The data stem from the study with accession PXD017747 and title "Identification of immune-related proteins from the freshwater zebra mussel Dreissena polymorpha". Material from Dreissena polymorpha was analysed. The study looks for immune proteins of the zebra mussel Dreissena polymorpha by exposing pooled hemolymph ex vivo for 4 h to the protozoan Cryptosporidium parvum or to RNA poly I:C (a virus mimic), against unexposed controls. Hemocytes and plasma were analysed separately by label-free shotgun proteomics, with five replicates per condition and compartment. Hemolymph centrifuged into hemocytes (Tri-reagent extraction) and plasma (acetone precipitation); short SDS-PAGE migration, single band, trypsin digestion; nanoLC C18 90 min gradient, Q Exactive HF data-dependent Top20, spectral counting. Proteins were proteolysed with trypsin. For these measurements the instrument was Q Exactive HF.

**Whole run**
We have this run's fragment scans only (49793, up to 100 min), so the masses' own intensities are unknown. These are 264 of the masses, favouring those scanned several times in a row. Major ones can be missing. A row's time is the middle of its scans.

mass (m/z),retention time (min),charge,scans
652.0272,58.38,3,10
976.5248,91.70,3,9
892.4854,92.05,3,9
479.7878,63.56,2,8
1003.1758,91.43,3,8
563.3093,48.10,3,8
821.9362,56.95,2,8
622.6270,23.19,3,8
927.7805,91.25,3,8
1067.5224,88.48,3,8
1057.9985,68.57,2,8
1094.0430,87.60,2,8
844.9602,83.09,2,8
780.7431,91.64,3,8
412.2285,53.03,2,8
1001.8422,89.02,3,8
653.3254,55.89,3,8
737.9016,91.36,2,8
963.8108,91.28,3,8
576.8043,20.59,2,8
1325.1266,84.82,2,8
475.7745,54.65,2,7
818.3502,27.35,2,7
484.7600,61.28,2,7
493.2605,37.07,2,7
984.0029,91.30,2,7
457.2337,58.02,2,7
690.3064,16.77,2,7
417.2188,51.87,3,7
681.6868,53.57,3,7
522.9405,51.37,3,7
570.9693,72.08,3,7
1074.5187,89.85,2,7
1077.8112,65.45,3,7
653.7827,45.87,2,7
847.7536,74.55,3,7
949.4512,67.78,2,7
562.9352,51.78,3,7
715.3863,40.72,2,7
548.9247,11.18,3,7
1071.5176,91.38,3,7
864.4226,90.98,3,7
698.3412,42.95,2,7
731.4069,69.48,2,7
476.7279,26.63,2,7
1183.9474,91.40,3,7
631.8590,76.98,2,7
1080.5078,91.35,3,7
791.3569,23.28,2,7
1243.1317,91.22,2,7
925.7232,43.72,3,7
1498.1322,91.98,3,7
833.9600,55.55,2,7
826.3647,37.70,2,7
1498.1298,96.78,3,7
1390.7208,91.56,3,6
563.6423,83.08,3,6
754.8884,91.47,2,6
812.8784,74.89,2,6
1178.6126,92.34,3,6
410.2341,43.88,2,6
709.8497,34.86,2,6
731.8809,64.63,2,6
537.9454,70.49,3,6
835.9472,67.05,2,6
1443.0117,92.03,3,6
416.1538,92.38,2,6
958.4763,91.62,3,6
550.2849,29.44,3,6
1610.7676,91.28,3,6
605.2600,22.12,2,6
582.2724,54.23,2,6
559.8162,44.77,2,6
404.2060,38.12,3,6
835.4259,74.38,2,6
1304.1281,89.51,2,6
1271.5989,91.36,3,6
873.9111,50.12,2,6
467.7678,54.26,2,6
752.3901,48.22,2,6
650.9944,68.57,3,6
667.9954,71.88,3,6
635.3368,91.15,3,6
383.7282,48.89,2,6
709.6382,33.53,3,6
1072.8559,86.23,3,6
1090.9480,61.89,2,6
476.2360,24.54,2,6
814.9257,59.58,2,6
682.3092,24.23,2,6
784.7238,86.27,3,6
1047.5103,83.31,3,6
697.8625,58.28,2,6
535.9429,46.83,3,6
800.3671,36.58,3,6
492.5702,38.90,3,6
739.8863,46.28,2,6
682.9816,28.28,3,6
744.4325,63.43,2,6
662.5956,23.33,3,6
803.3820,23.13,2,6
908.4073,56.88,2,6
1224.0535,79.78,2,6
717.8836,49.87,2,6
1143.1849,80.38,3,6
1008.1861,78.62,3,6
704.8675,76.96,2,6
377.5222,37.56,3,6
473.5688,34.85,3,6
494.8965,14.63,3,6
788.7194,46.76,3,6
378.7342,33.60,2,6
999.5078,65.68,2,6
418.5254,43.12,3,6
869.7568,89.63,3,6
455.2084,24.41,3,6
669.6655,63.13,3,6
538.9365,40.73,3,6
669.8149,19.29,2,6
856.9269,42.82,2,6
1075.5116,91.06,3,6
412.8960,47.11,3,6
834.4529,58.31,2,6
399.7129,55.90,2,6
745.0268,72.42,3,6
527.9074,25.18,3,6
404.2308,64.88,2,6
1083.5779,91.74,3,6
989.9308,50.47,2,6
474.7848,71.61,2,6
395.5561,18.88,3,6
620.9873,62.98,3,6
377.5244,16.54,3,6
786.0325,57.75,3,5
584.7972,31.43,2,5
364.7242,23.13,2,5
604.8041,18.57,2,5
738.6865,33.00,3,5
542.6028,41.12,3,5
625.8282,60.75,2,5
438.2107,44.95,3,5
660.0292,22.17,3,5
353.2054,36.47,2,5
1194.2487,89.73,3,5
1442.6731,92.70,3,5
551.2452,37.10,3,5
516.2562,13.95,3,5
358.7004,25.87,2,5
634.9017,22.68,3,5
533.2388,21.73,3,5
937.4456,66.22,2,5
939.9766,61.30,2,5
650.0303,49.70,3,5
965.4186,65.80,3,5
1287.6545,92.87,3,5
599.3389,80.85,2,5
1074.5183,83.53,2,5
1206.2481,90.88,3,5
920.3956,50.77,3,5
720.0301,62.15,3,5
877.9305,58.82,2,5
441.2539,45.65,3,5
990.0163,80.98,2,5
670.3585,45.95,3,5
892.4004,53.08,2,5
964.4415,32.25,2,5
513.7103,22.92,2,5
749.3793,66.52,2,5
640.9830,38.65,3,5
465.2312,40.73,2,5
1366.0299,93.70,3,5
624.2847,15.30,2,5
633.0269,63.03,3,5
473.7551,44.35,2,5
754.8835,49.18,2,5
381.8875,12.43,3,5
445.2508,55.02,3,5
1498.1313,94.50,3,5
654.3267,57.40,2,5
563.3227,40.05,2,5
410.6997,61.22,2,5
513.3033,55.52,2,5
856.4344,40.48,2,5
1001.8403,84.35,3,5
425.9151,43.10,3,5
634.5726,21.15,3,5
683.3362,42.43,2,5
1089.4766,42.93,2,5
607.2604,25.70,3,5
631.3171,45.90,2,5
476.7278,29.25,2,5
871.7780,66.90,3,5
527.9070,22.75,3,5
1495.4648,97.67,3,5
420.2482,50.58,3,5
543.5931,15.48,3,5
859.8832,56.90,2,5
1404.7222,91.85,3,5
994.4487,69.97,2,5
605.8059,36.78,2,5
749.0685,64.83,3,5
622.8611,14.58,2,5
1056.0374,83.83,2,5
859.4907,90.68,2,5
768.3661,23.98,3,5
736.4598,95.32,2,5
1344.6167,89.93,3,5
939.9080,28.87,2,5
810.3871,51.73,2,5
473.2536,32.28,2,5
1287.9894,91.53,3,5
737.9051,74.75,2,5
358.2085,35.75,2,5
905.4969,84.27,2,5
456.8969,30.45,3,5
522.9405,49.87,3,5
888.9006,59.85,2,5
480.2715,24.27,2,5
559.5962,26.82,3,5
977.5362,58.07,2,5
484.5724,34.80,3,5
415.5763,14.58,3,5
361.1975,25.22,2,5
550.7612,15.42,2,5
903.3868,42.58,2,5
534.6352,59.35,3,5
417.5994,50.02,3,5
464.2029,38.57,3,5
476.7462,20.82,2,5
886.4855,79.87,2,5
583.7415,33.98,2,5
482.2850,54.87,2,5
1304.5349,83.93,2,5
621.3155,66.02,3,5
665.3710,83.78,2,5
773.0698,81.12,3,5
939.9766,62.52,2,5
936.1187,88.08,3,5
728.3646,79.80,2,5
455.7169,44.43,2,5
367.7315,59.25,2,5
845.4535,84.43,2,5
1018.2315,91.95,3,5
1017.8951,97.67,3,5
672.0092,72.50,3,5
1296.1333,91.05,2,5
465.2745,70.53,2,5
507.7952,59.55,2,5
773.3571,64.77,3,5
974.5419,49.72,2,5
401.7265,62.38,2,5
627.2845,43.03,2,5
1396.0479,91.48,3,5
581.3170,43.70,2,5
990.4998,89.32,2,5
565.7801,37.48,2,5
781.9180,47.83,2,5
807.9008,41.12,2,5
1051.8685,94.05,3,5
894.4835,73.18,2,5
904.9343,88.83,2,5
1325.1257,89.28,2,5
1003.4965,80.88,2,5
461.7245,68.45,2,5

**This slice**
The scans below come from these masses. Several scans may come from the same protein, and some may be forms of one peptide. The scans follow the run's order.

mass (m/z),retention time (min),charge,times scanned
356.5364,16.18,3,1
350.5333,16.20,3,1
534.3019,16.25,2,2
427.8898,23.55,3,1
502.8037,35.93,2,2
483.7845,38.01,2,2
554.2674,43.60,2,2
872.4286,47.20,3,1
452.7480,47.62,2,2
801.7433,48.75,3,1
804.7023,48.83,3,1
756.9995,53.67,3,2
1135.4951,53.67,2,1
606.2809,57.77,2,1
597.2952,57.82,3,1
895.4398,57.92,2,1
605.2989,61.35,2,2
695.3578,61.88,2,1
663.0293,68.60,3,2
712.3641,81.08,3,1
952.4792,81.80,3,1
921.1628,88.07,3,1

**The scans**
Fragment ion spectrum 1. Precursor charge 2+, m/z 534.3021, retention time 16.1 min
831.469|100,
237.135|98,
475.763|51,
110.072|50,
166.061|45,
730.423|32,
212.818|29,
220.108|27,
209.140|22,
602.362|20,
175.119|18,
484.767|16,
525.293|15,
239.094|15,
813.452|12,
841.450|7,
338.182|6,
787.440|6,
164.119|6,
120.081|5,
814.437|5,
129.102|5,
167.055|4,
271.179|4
Best hit: VHTQGGTVIR (99%)
From: Maltase (DPMN_083432, A0A9D3Y8W0)
Peaks accounted for: 175.119 (y1), 602.362 (y6), 730.423 (y7), 831.469 (y8), 484.767 (y9^2+), 237.135 (b2), 338.182 (b3), 271.179 (y2-NH3), 813.452 (y8-H2O), 814.437 (y8-NH3), 475.763 (y9-H2O^2+), 209.140 (a2), 525.293 (precursor-H2O^2+), 110.072 (Imm-H)

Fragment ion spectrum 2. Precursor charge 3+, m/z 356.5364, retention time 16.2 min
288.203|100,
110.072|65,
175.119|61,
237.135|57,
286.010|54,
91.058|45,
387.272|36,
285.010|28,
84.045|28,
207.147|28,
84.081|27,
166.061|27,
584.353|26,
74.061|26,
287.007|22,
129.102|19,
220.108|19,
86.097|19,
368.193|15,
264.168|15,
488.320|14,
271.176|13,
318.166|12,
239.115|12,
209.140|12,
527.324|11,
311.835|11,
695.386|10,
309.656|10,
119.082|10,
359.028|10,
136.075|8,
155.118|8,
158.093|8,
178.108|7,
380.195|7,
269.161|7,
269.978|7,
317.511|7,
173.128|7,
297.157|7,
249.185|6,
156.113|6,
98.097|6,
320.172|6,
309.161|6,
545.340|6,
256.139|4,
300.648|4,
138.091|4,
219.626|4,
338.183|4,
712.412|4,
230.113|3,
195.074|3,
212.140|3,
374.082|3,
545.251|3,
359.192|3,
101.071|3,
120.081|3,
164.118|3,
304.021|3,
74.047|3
Same neutral mass as scan 1, in a different charge state and at about the same time. Shared peaks include that scan's b2, b3 and y1.
Best hit: VHTQGGTVIR (99%)
From: Maltase (DPMN_083432, A0A9D3Y8W0)
Peaks accounted for: 175.119 (y1), 288.203 (y2), 387.272 (y3), 488.320 (y4), 545.340 (y5), 237.135 (b2), 338.183 (b3), 158.093 (y1-NH3), 271.176 (y2-NH3), 264.168 (y5-H2O^2+), 584.353 (y6-H2O), 712.412 (y7-H2O), 320.172 (b3-H2O), 209.140 (a2), 230.113 (internal TQ), 239.115 (internal HT), 74.061 (Imm-T), 84.045 (Imm-Q-NH3), 86.097 (Imm-L/I), 101.071 (Imm-Q), 110.072 (Imm-H)

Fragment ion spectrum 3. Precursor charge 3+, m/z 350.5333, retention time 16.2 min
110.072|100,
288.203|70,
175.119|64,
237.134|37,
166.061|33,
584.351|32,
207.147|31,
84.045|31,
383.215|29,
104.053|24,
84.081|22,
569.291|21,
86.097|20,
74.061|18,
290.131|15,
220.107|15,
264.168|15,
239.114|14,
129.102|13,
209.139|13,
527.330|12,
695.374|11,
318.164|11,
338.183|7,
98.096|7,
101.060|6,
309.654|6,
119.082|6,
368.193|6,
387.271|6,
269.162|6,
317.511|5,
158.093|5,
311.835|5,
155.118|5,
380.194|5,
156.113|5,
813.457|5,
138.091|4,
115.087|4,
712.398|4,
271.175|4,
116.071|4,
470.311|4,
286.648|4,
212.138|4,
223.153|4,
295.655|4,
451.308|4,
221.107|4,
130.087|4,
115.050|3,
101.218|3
Relative to scan 2, this peptide measures about 18.01 Da lighter. Shared peaks include that scan's b2, b3, y1, y2 and y3. Shifted by that mass: scan 2's y4 to 470.311, y5 to 527.330.
Best hit: VHTQGGT[-18.0106]VIR (90%)
From: Maltase (DPMN_083432, A0A9D3Y8W0)
Peaks accounted for: 175.119 (y1), 288.203 (y2), 387.271 (y3), 470.311 (y4), 527.330 (y5), 264.168 (y5^2+), 584.351 (y6), 813.457 (y8), 317.511 (y9^3+), 237.134 (b2), 338.183 (b3), 158.093 (y1-NH3), 271.175 (y2-NH3), 209.139 (a2), 115.050 (internal GG), 239.114 (internal HT), 74.061 (Imm-T), 84.045 (Imm-Q-NH3), 86.097 (Imm-L/I), 110.072 (Imm-H)

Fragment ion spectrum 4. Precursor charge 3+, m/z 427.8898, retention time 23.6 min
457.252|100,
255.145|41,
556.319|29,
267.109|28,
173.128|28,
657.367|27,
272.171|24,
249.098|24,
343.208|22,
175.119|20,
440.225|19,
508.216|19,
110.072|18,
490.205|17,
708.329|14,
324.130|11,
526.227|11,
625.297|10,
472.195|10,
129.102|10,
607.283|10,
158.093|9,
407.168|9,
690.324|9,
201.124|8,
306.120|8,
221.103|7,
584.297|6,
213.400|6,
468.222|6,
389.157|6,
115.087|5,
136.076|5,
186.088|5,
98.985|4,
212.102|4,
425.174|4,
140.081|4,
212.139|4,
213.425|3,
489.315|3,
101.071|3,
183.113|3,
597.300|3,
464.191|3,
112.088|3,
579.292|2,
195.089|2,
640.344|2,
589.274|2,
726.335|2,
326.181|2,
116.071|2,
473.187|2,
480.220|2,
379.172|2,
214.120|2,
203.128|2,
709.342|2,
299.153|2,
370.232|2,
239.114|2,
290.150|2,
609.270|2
Best hit: EHGTTVTVNAPR (99%)
From: Maltase (DPMN_083432, A0A9D3Y8W0)
Peaks accounted for: 175.119 (y1), 272.171 (y2), 343.208 (y3), 457.252 (y4), 556.319 (y5), 657.367 (y6), 267.109 (b2), 324.130 (b3), 425.174 (b4), 526.227 (b5), 625.297 (b6), 726.335 (b7), 158.093 (y1-NH3), 255.145 (y2-NH3), 326.181 (y3-NH3), 440.225 (y4-NH3), 640.344 (y6-NH3), 249.098 (b2-H2O), 306.120 (b3-H2O), 407.168 (b4-H2O), 508.216 (b5-H2O), 607.283 (b6-H2O), 708.329 (b7-H2O), 239.114 (a2), 597.300 (a6), 173.128 (internal TV-CO), 183.113 (internal TV-H2O), 186.088 (internal NA), 195.089 (internal HG), 201.124 (internal TV), 214.120 (internal VN), 110.072 (Imm-H), 112.088 (Imm-R-NH3)

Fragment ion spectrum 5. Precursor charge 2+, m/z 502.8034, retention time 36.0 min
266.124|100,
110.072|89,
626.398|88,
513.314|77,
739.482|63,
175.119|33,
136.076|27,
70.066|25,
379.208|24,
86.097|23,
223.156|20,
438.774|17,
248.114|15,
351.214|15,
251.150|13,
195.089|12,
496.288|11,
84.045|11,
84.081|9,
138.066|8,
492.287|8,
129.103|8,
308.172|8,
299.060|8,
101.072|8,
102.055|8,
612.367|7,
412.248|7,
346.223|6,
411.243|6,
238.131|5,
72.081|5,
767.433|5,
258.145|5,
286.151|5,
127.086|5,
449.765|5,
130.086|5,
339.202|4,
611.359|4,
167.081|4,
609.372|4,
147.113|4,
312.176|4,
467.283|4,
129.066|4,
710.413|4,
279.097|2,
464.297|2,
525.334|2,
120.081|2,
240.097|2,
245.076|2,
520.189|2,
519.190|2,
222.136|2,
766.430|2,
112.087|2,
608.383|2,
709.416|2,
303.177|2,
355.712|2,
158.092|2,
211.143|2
Best hit: AGHILPLQR (99%)
From: Maltase (DPMN_083432, A0A9D3Y8W0)
Peaks accounted for: 175.119 (y1), 303.177 (y2), 513.314 (y4), 626.398 (y5), 739.482 (y6), 438.774 (y7^2+), 467.283 (y8^2+), 129.066 (b2), 266.124 (b3), 379.208 (b4), 492.287 (b5), 158.092 (y1-NH3), 286.151 (y2-NH3), 496.288 (y4-NH3), 609.372 (y5-NH3), 248.114 (b3-H2O), 101.072 (a2), 238.131 (a3), 351.214 (a4), 464.297 (a5), 195.089 (internal GH), 211.143 (internal LP), 223.156 (internal HI-CO), 251.150 (internal HI), 308.172 (internal GHI), 339.202 (internal PLQ), 70.066 (Imm-P), 84.045 (Imm-Q-NH3), 86.097 (Imm-L/I), 110.072 (Imm-H), 112.087 (Imm-R-NH3)

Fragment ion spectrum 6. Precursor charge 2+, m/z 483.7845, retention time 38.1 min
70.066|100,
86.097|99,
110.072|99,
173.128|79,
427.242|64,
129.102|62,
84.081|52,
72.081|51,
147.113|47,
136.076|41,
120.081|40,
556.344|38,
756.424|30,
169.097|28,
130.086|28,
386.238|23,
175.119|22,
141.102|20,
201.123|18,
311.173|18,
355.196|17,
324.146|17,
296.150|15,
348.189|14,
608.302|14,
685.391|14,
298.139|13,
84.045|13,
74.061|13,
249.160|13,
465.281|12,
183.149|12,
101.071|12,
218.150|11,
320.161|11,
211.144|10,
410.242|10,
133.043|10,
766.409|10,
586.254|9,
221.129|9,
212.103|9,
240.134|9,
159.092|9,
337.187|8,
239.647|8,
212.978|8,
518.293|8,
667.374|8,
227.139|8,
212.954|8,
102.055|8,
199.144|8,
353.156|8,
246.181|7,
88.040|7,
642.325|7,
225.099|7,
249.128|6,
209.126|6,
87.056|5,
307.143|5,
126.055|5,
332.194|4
Best hit: LPAEPNVVK (99%)
From: Maltase (DPMN_083432, A0A9D3Y8W0)
Peaks accounted for: 147.113 (y1), 246.181 (y2), 556.344 (y5), 685.391 (y6), 756.424 (y7), 427.242 (y8^2+), 211.144 (b2), 129.102 (y1-H2O), 130.086 (y1-NH3), 667.374 (y6-H2O), 183.149 (a2), 298.139 (internal PAE), 311.173 (internal PNV), 410.242 (internal PNVV), 608.302 (internal PAEPNV), 70.066 (Imm-P), 72.081 (Imm-V), 84.045 (Imm-E-H2O), 84.081 (Imm-K-NH3), 86.097 (Imm-L/I), 87.056 (Imm-N), 102.055 (Imm-E)

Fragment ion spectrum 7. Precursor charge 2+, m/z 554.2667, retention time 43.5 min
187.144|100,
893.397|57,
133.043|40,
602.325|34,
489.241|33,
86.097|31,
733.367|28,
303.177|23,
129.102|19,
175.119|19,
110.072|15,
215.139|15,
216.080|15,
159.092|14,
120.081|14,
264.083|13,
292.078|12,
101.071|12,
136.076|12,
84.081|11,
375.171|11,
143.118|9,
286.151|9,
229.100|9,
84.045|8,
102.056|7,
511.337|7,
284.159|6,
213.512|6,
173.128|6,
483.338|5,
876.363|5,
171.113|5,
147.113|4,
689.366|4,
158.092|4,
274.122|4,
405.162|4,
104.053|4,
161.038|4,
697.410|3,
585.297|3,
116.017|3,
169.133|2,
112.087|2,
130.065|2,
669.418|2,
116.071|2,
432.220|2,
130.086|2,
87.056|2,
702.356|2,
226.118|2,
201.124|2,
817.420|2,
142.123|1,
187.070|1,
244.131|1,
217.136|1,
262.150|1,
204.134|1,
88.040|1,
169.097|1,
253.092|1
Best hit: TLC[+57.0215]MIGEQR (99%)
From: Maltase (DPMN_083432, A0A9D3Y8W0)
Peaks accounted for: 175.119 (y1), 303.177 (y2), 432.220 (y3), 489.241 (y4), 602.325 (y5), 733.367 (y6), 893.397 (y7), 215.139 (b2), 375.171 (b3), 158.092 (y1-NH3), 286.151 (y2-NH3), 585.297 (y5-NH3), 876.363 (y7-NH3), 187.144 (a2), 143.118 (internal IG-CO), 171.113 (internal IG), 187.070 (internal GE), 264.083 (internal C[+57.0215]M-CO), 274.122 (internal LC[+57.0215]), 292.078 (internal C[+57.0215]M), 405.162 (internal LC[+57.0215]M), 84.045 (Imm-E-H2O), 86.097 (Imm-L/I), 101.071 (Imm-Q), 102.056 (Imm-E), 104.053 (Imm-M), 112.087 (Imm-R-NH3), 133.043 (Imm-C(cam))

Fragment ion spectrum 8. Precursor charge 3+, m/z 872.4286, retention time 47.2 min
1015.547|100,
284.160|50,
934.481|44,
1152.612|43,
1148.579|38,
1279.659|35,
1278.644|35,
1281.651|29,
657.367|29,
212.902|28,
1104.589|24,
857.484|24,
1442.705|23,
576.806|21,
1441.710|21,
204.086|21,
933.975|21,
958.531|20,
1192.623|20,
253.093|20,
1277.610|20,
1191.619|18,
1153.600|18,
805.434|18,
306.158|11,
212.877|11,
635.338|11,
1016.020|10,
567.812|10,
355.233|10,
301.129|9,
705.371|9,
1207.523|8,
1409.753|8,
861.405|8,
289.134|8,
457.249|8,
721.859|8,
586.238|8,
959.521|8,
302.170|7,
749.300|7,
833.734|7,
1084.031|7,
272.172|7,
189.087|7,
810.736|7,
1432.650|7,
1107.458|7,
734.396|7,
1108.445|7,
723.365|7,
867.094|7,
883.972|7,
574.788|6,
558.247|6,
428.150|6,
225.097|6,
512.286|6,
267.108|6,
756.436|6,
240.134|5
Against scan 4, this peptide measures about 1333.62 Da heavier. Shared peaks include that scan's y2, y4 and y6.
Best hit: WFDHYTGAEVKEHGTTVTVNAPR (99%)
From: Maltase (DPMN_083432, A0A9D3Y8W0)
Peaks accounted for: 272.172 (y2), 457.249 (y4), 657.367 (y6), 756.436 (y7), 857.484 (y8), 958.531 (y9), 1015.547 (y10), 1152.612 (y11), 576.806 (y11^2+), 1281.651 (y12), 1409.753 (y13), 705.371 (y13^2+), 933.975 (y18^2+), 1084.031 (y20^2+), 586.238 (b4), 749.300 (b5), 1107.458 (b9), 567.812 (y11-H2O^2+), 306.158 (a2), 558.247 (a4), 284.160 (internal TTV-H2O), 302.170 (internal TTV), 934.481 (y18^2+ M+1)

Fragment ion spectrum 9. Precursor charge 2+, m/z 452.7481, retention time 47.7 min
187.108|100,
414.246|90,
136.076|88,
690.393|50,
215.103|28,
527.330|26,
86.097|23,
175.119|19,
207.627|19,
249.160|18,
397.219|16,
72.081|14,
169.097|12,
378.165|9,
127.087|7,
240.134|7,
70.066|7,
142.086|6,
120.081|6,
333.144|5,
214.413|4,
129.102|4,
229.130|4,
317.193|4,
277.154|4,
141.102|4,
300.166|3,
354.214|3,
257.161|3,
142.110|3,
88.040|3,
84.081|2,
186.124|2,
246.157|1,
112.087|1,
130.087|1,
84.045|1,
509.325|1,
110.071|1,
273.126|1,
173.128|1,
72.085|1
Best hit: DVYLPAAR (99%)
From: Maltase (DPMN_083432, A0A9D3Y8W0)
Peaks accounted for: 175.119 (y1), 246.157 (y2), 317.193 (y3), 414.246 (y4), 207.627 (y4^2+), 527.330 (y5), 690.393 (y6), 215.103 (b2), 378.165 (b3), 229.130 (y2-NH3), 300.166 (y3-NH3), 397.219 (y4-NH3), 88.040 (a1), 187.108 (a2), 141.102 (internal PA-CO), 169.097 (internal PA), 240.134 (internal PAA), 249.160 (internal YL-CO), 277.154 (internal YL), 70.066 (Imm-P), 72.081 (Imm-V), 86.097 (Imm-L/I), 112.087 (Imm-R-NH3), 136.076 (Imm-Y)

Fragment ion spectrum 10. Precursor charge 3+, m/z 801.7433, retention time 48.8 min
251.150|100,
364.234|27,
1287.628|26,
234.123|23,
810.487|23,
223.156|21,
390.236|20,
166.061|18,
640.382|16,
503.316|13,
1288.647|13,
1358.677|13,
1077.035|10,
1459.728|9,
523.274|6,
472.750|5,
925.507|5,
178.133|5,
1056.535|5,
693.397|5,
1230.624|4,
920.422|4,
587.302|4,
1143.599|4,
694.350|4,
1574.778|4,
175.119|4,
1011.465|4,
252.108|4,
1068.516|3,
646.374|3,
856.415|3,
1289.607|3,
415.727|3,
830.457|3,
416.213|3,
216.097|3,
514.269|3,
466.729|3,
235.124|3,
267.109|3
Best hit: LHLTVEHNTAGSSMDGLHIGSVK (99%)
From: Maltase (DPMN_083432, A0A9D3Y8W0)
Peaks accounted for: 390.236 (y4), 503.316 (y5), 640.382 (y6), 810.487 (y8), 925.507 (y9), 1056.535 (y10), 1143.599 (y11), 1230.624 (y12), 1287.628 (y13), 1358.677 (y14), 1459.728 (y15), 920.422 (y18^2+), 1077.035 (y21^2+), 251.150 (b2), 364.234 (b3), 693.397 (b6), 830.457 (b7), 415.727 (b7^2+), 472.750 (b8^2+), 523.274 (b9^2+), 587.302 (b11^2+), 1068.516 (y21-NH3^2+), 514.269 (b9-H2O^2+), 223.156 (a2), 216.097 (internal NT), 252.108 (internal HN), 267.109 (internal EH)

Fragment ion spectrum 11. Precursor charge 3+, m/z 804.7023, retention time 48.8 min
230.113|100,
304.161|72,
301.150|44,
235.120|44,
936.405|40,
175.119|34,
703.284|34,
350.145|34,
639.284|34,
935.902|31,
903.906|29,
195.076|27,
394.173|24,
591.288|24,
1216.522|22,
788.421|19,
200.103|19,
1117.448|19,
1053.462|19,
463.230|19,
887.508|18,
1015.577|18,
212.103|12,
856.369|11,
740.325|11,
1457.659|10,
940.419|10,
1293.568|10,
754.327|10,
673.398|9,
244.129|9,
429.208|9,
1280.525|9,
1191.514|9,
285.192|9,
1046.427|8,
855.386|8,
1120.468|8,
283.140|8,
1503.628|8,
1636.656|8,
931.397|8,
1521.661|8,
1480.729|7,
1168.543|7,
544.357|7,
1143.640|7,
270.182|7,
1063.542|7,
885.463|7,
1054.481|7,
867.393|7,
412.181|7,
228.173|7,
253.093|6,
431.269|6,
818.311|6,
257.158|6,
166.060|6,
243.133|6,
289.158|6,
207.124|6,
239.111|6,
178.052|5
Best hit: TQAAGIPHDIQYADIDHM[+15.9949]DER (99%)
From: Maltase (DPMN_083432, A0A9D3Y8W0)
Peaks accounted for: 175.119 (y1), 304.161 (y2), 703.284 (y5), 818.311 (y6), 931.397 (y7), 1046.427 (y8), 1117.448 (y9), 1280.525 (y10), 1521.661 (y12), 935.902 (y15^2+), 230.113 (b2), 301.150 (b3), 429.208 (b5), 639.284 (y5-CH4SO), 867.393 (y7-CH4SO), 1053.462 (y9-CH4SO), 1216.522 (y10-CH4SO), 1457.659 (y12-CH4SO), 903.906 (y15-CH4SO^2+), 212.103 (b2-H2O), 283.140 (b3-H2O), 412.181 (b5-NH3), 200.103 (internal AAG), 350.145 (internal PHD), 463.230 (internal IPHD), 591.288 (internal PHDIQ), 936.405 (y15^2+ M+1)

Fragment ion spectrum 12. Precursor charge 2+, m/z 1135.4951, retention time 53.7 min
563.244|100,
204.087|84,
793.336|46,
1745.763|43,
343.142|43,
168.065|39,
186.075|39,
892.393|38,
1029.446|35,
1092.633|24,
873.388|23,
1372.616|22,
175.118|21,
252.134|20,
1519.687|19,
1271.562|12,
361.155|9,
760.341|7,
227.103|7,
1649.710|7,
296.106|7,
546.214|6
Best hit: LSC[+57.0215]YPEFTNQHVTEPMC[+57.0215]R at M+1 (99%)
From: Maltase (DPMN_083432, A0A9D3Y8W0)
Peaks accounted for: 175.118 (y1), 563.244 (y4), 793.336 (y6), 892.393 (y7), 1029.446 (y8), 1271.562 (y10), 1372.616 (y11), 1519.687 (y12), 760.341 (y12^2+), 1745.763 (y14), 873.388 (y14^2+), 361.155 (b3), 546.214 (y4-NH3), 343.142 (b3-H2O), 227.103 (internal PE)

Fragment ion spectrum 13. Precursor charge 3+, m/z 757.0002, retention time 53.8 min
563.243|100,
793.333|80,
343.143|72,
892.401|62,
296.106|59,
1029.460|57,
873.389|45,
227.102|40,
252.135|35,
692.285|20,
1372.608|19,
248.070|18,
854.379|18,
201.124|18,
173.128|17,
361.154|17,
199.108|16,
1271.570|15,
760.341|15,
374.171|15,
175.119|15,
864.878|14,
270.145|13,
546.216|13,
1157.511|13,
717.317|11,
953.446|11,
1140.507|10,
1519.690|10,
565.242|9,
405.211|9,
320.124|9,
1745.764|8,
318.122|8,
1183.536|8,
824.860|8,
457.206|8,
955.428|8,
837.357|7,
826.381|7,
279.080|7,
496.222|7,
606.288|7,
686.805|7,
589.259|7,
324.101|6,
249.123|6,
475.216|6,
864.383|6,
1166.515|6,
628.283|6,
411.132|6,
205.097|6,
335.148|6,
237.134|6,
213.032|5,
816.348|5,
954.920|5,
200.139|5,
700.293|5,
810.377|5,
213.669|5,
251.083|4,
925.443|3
Best hit: LSC[+57.0215]YPEFTNQHVTEPMC[+57.0215]R (99%)
From: Maltase (DPMN_083432, A0A9D3Y8W0)
Peaks accounted for: 175.119 (y1), 335.148 (y2), 563.243 (y4), 692.285 (y5), 793.333 (y6), 892.401 (y7), 1029.460 (y8), 1157.511 (y9), 1271.570 (y10), 1372.608 (y11), 686.805 (y11^2+), 1519.690 (y12), 760.341 (y12^2+), 824.860 (y13^2+), 1745.764 (y14), 873.389 (y14^2+), 954.920 (y15^2+), 201.124 (b2), 361.154 (b3), 318.122 (y2-NH3), 546.216 (y4-NH3), 816.348 (y13-NH3^2+), 864.383 (y14-H2O^2+), 864.878 (y14-NH3^2+), 343.143 (b3-H2O), 173.128 (a2), 199.108 (internal PE-CO), 227.102 (internal PE), 237.134 (internal HV), 248.070 (internal SC[+57.0215]), 249.123 (internal FT), 296.106 (internal C[+57.0215]Y-CO), 324.101 (internal C[+57.0215]Y), 374.171 (internal PEF), 411.132 (internal SC[+57.0215]Y), 475.216 (internal PEFT), 589.259 (internal PEFTN), 717.317 (internal PEFTNQ), 955.428 (y15^2+ M+1)

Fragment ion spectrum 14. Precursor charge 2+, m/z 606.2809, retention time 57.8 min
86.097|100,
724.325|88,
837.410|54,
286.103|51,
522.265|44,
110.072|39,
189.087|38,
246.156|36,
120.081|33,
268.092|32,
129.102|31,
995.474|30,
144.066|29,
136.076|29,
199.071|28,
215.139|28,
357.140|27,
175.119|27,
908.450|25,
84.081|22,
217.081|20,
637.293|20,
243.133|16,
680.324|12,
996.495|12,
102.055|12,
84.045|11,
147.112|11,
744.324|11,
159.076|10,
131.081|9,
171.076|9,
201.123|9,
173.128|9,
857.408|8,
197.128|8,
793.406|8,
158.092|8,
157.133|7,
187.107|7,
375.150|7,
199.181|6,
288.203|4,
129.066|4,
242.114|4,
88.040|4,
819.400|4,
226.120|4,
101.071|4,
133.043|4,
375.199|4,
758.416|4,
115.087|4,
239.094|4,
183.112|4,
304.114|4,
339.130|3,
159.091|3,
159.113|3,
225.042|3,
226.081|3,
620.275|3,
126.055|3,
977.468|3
Best hit: DTSALSDFEAR (75%)
Peaks accounted for: 175.119 (y1), 246.156 (y2), 375.199 (y3), 522.265 (y4), 637.293 (y5), 724.325 (y6), 837.410 (y7), 908.450 (y8), 995.474 (y9), 217.081 (b2), 304.114 (b3), 375.150 (b4), 158.092 (y1-NH3), 620.275 (y5-NH3), 819.400 (y7-H2O), 977.468 (y9-H2O), 199.071 (b2-H2O), 286.103 (b3-H2O), 357.140 (b4-H2O), 88.040 (a1), 189.087 (a2), 131.081 (internal SA-CO), 159.076 (internal SA), 173.128 (internal LS-CO), 183.112 (internal LS-H2O), 201.123 (internal LS), 84.045 (Imm-E-H2O), 86.097 (Imm-L/I), 102.055 (Imm-E), 120.081 (Imm-F)

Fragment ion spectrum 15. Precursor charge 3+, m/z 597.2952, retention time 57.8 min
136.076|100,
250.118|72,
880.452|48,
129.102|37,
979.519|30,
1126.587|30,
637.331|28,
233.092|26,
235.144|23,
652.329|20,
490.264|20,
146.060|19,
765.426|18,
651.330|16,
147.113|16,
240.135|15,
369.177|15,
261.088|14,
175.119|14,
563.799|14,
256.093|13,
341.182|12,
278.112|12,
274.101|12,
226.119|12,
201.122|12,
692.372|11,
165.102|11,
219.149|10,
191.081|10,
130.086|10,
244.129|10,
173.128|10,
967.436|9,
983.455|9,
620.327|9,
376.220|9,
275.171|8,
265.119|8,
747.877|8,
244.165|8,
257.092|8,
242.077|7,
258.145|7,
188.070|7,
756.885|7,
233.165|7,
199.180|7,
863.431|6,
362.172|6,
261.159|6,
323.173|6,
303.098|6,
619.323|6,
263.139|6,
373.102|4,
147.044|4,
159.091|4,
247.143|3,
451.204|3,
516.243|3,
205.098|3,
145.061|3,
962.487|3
Best hit: NYEGSIFVDKFNTGAK (99%)
From: Vitellinogen open beta-sheet domain-containing protein (DPMN_057004, A0A9D4CVN4)
Peaks accounted for: 147.113 (y1), 275.171 (y3), 376.220 (y4), 490.264 (y5), 637.331 (y6), 765.426 (y7), 880.452 (y8), 979.519 (y9), 1126.587 (y10), 563.799 (y10^2+), 692.372 (y13^2+), 756.885 (y14^2+), 278.112 (b2), 129.102 (y1-H2O), 130.086 (y1-NH3), 201.122 (y2-NH3), 258.145 (y3-NH3), 619.323 (y6-H2O), 863.431 (y8-NH3), 962.487 (y9-NH3), 747.877 (y14-H2O^2+), 261.088 (b2-NH3), 250.118 (a2), 145.061 (internal GS), 219.149 (internal FV-CO), 233.165 (internal IF-CO), 244.129 (internal DK), 247.143 (internal FV), 256.093 (internal EGS-H2O), 261.159 (internal IF), 274.101 (internal EGS), 362.172 (internal FVD), 136.076 (Imm-Y)

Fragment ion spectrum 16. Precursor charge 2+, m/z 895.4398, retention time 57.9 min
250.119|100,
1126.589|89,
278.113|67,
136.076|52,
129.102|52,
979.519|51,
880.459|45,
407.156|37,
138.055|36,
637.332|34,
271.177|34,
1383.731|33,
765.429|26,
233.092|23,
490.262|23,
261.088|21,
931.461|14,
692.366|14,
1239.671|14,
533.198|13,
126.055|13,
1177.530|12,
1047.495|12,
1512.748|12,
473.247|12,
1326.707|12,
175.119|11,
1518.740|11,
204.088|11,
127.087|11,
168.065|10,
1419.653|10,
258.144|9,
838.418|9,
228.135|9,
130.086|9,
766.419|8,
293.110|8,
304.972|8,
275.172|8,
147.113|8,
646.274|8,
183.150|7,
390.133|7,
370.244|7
Same neutral mass as scan 15, at another charge and at about the same time. The peaks in common include that scan's y3, y5, y6, y7, y8, y9, y10 and y13^2+.
Best hit: NYEGSIFVDKFNTGAK (99%)
From: Vitellinogen open beta-sheet domain-containing protein (DPMN_057004, A0A9D4CVN4)
Peaks accounted for: 147.113 (y1), 275.172 (y3), 490.262 (y5), 637.332 (y6), 765.429 (y7), 880.459 (y8), 979.519 (y9), 1126.589 (y10), 1239.671 (y11), 1326.707 (y12), 1383.731 (y13), 692.366 (y13^2+), 838.418 (y15^2+), 278.113 (b2), 407.156 (b3), 129.102 (y1-H2O), 130.086 (y1-NH3), 258.144 (y3-NH3), 261.088 (b2-NH3), 390.133 (b3-NH3), 533.198 (b5-H2O), 250.119 (a2), 136.076 (Imm-Y)

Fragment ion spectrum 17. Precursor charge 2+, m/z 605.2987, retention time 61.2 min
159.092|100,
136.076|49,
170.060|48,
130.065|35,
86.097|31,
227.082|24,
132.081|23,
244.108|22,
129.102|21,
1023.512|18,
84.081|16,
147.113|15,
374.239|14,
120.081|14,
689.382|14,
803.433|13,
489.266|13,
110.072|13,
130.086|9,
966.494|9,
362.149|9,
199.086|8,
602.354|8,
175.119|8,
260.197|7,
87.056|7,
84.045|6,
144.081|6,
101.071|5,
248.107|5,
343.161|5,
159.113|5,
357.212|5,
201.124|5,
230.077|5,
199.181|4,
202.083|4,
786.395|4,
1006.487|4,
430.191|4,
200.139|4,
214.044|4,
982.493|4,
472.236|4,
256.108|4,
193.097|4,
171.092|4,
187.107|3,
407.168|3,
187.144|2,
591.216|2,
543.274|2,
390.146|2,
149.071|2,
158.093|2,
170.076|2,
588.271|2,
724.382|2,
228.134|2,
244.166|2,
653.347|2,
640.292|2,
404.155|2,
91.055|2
Best hit: WGYNSLDNLK (99%)
From: Maltase (DPMN_083432, A0A9D3Y8W0)
Peaks accounted for: 147.113 (y1), 260.197 (y2), 374.239 (y3), 489.266 (y4), 602.354 (y5), 689.382 (y6), 803.433 (y7), 966.494 (y8), 1023.512 (y9), 244.108 (b2), 407.168 (b3), 129.102 (y1-H2O), 130.086 (y1-NH3), 357.212 (y3-NH3), 472.236 (y4-NH3), 786.395 (y7-NH3), 1006.487 (y9-NH3), 591.216 (b5-NH3), 200.139 (internal NL-CO), 201.124 (internal SL), 202.083 (internal NS), 228.134 (internal NL), 230.077 (internal DN), 343.161 (internal LDN), 430.191 (internal NSLD), 84.081 (Imm-K-NH3), 86.097 (Imm-L/I), 87.056 (Imm-N), 136.076 (Imm-Y), 159.092 (Imm-W)

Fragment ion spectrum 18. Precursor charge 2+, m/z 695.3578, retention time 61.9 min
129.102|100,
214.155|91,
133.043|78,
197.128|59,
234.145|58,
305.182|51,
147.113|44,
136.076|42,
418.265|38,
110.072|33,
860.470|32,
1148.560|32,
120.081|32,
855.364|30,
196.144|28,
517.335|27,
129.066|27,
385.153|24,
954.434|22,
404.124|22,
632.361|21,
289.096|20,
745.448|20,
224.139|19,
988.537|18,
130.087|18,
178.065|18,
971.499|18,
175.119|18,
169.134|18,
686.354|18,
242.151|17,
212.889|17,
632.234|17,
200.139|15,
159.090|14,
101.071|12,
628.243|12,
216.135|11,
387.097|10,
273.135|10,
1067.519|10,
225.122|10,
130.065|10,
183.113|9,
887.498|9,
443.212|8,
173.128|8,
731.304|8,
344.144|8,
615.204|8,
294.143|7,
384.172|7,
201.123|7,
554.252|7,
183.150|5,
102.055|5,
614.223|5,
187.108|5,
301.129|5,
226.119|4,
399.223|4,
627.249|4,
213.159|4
Best hit: QIC[+57.0215]QDLDVLASK (99%)
From: Acetyl-coenzyme A carboxylase carboxyl transferase subunit beta domain-containing protein (DPMN_132503, A0A9D4FW99)
Peaks accounted for: 147.113 (y1), 234.145 (y2), 305.182 (y3), 418.265 (y4), 517.335 (y5), 632.361 (y6), 745.448 (y7), 860.470 (y8), 988.537 (y9), 1148.560 (y10), 242.151 (b2), 129.102 (y1-H2O), 130.087 (y1-NH3), 216.135 (y2-H2O), 971.499 (y9-NH3), 224.139 (b2-H2O), 225.122 (b2-NH3), 384.172 (b3-H2O), 385.153 (b3-NH3), 627.249 (b5-H2O), 628.243 (b5-NH3), 855.364 (b7-H2O), 954.434 (b8-H2O), 1067.519 (b9-H2O), 101.071 (a1), 214.155 (a2), 686.354 (precursor-H2O^2+), 213.159 (internal VL), 289.096 (internal C[+57.0215]Q), 344.144 (internal DLD), 399.223 (internal DVLA), 404.124 (internal C[+57.0215]QD), 443.212 (internal DLDV), 133.043 (Imm-C(cam))

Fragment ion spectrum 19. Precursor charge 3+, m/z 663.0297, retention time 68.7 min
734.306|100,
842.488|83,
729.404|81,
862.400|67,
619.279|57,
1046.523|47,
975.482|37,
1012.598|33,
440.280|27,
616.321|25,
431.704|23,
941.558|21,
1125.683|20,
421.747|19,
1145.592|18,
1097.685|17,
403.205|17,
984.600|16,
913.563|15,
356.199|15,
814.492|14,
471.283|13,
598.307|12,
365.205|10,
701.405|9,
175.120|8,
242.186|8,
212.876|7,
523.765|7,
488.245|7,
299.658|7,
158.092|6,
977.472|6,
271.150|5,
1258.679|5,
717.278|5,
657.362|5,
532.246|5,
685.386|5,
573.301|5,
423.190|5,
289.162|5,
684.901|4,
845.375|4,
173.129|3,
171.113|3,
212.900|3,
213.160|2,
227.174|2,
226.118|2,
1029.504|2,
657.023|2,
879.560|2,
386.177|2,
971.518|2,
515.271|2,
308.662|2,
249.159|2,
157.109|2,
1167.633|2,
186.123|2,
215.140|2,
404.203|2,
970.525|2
Best hit: RNPFTLLVALKDSENGGR (99%)
From: Maltase (DPMN_083432, A0A9D3Y8W0)
Peaks accounted for: 175.120 (y1), 289.162 (y3), 403.205 (y4), 532.246 (y5), 619.279 (y6), 734.306 (y7), 862.400 (y8), 431.704 (y8^2+), 975.482 (y9), 488.245 (y9^2+), 1046.523 (y10), 523.765 (y10^2+), 1145.592 (y11), 573.301 (y11^2+), 1258.679 (y12), 271.150 (b2), 515.271 (b4), 616.321 (b5), 308.662 (b5^2+), 729.404 (b6), 365.205 (b6^2+), 842.488 (b7), 421.747 (b7^2+), 941.558 (b8), 471.283 (b8^2+), 1012.598 (b9), 1125.683 (b10), 684.901 (b12^2+), 157.109 (y1-H2O), 158.092 (y1-NH3), 386.177 (y4-NH3), 717.278 (y7-NH3), 845.375 (y8-NH3), 423.190 (y8-NH3^2+), 1029.504 (y10-NH3), 598.307 (b5-H2O), 299.658 (b5-H2O^2+), 356.199 (b6-H2O^2+), 701.405 (a6), 814.492 (a7), 913.563 (a8), 984.600 (a9), 1097.685 (a10), 657.023 (precursor-H2O^3+), 171.113 (internal VA), 213.160 (internal LV), 215.140 (internal TL), 227.174 (internal LL), 242.186 (internal LK), 657.362 (precursor-H2O^3+ M+1)

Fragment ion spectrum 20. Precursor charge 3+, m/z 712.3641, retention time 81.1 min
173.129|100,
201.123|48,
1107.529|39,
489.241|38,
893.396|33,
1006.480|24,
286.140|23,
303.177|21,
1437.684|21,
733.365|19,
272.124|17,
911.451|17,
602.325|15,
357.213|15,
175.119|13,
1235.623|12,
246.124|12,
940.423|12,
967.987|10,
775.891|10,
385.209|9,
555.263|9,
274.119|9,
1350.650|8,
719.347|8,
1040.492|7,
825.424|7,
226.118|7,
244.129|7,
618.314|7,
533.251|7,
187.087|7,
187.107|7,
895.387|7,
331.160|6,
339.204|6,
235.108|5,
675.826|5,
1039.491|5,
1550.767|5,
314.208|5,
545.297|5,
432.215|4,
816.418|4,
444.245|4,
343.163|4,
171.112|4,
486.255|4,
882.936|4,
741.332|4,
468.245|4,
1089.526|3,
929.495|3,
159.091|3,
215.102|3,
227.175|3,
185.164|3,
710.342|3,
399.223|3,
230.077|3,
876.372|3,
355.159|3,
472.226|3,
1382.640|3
Compared with scan 7, this peptide measures about 1027.55 Da heavier. The peaks in common include that scan's y1, y2, y4, y5, y6 and y7.
Best hit: SLLGDVLSDKTLC[+57.0215]MIGEQR (99%)
From: Maltase (DPMN_083432, A0A9D3Y8W0)
Peaks accounted for: 175.119 (y1), 303.177 (y2), 489.241 (y4), 602.325 (y5), 733.365 (y6), 893.396 (y7), 1006.480 (y8), 1107.529 (y9), 1235.623 (y10), 618.314 (y10^2+), 1350.650 (y11), 675.826 (y11^2+), 1437.684 (y12), 719.347 (y12^2+), 1550.767 (y13), 775.891 (y13^2+), 825.424 (y14^2+), 882.936 (y15^2+), 911.451 (y16^2+), 967.987 (y17^2+), 201.123 (b2), 314.208 (b3), 486.255 (b5), 876.372 (y7-NH3), 1089.526 (y9-H2O), 710.342 (y12-H2O^2+), 816.418 (y14-H2O^2+), 468.245 (b5-H2O), 173.129 (a2), 171.112 (internal LG), 187.107 (internal DV-CO), 215.102 (internal DV), 227.175 (internal LL), 244.129 (internal DK), 272.124 (internal GDV), 286.140 (internal LGD), 331.160 (internal SDK), 385.209 (internal LGDV), 399.223 (internal LLGD), 444.245 (internal LSDK)

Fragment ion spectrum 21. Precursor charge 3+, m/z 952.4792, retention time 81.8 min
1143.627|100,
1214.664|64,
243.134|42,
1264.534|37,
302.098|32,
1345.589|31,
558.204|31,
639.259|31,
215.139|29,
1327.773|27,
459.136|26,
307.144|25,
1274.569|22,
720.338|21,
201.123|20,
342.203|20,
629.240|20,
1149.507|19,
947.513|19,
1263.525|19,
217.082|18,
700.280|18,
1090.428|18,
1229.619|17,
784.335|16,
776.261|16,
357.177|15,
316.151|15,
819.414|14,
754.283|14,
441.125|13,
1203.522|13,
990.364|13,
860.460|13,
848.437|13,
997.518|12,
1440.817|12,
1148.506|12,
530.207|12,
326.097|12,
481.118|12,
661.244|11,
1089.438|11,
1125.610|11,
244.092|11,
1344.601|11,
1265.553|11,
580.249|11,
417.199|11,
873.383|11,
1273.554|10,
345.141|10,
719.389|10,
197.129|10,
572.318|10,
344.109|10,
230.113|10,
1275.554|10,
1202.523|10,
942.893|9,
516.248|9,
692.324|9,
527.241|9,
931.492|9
Best hit: SIDTQFMWGDSFLIAPVVEQGHLHK (90%)
From: Maltase (DPMN_083432, A0A9D3Y8W0)
Peaks accounted for: 719.389 (y6), 848.437 (y7), 947.513 (y8), 1143.627 (y10), 572.318 (y10^2+), 1214.664 (y11), 1440.817 (y13), 201.123 (b2), 316.151 (b3), 417.199 (b4), 692.324 (b6), 1125.610 (y10-H2O), 527.241 (b5-H2O), 345.141 (internal DTQ), 357.177 (internal VEQ)

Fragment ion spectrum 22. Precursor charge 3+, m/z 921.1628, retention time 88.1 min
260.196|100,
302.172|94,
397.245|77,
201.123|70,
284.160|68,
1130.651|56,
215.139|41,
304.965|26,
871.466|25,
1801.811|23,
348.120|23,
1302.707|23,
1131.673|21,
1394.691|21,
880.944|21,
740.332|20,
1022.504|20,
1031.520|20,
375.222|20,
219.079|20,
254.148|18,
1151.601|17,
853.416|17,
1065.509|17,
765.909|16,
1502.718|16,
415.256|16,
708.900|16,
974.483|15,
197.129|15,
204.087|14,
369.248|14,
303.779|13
Best hit: unknown

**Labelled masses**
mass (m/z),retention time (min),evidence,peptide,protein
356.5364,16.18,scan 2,VHTQGGTVIR,Maltase (A0A9D3Y8W0)
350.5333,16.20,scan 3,VHTQGGT[-18.0106]VIR,Maltase (A0A9D3Y8W0)
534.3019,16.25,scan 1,VHTQGGTVIR,Maltase (A0A9D3Y8W0)
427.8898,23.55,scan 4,EHGTTVTVNAPR,Maltase (A0A9D3Y8W0)
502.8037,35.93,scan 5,AGHILPLQR,Maltase (A0A9D3Y8W0)
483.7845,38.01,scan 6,LPAEPNVVK,Maltase (A0A9D3Y8W0)
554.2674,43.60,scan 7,TLC[+57.0215]MIGEQR,Maltase (A0A9D3Y8W0)
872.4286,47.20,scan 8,WFDHYTGAEVKEHGTTVTVNAPR,Maltase (A0A9D3Y8W0)
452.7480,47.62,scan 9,DVYLPAAR,Maltase (A0A9D3Y8W0)
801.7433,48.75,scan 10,LHLTVEHNTAGSSMDGLHIGSVK,Maltase (A0A9D3Y8W0)
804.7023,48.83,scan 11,TQAAGIPHDIQYADIDHM[+15.9949]DER,Maltase (A0A9D3Y8W0)
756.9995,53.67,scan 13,LSC[+57.0215]YPEFTNQHVTEPMC[+57.0215]R,Maltase (A0A9D3Y8W0)
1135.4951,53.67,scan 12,LSC[+57.0215]YPEFTNQHVTEPMC[+57.0215]R at M+1,Maltase (A0A9D3Y8W0)
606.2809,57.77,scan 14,DTSALSDFEAR (uncertain),-
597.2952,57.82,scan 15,NYEGSIFVDKFNTGAK,Vitellinogen open beta-sheet domain-containing protein (A0A9D4CVN4)
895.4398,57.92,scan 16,NYEGSIFVDKFNTGAK,Vitellinogen open beta-sheet domain-containing protein (A0A9D4CVN4)
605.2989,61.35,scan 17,WGYNSLDNLK,Maltase (A0A9D3Y8W0)
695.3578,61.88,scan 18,QIC[+57.0215]QDLDVLASK,Acetyl-coenzyme A carboxylase carboxyl transferase subunit beta domain-containing protein (A0A9D4FW99)
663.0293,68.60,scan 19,RNPFTLLVALKDSENGGR,Maltase (A0A9D3Y8W0)
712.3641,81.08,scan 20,SLLGDVLSDKTLC[+57.0215]MIGEQR,Maltase (A0A9D3Y8W0)
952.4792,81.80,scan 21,SIDTQFMWGDSFLIAPVVEQGHLHK,Maltase (A0A9D3Y8W0)
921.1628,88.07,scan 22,unlabelled,-

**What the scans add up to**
- Scans 1, 2, 3, 4, 5, 6, 7, 8, 9, 10, 11, 12, 13, 17, 19, 20 and 21: 14 peptides of Maltase (DPMN_083432, A0A9D3Y8W0). These scans cover residues 1783-1791, 1801-1818, 1854-1876, 1937-1954, 1988-1996, 2233-2242, 2248-2268, 2431-2449, 2603-2612 and 2626-2681 of its 2752 residues.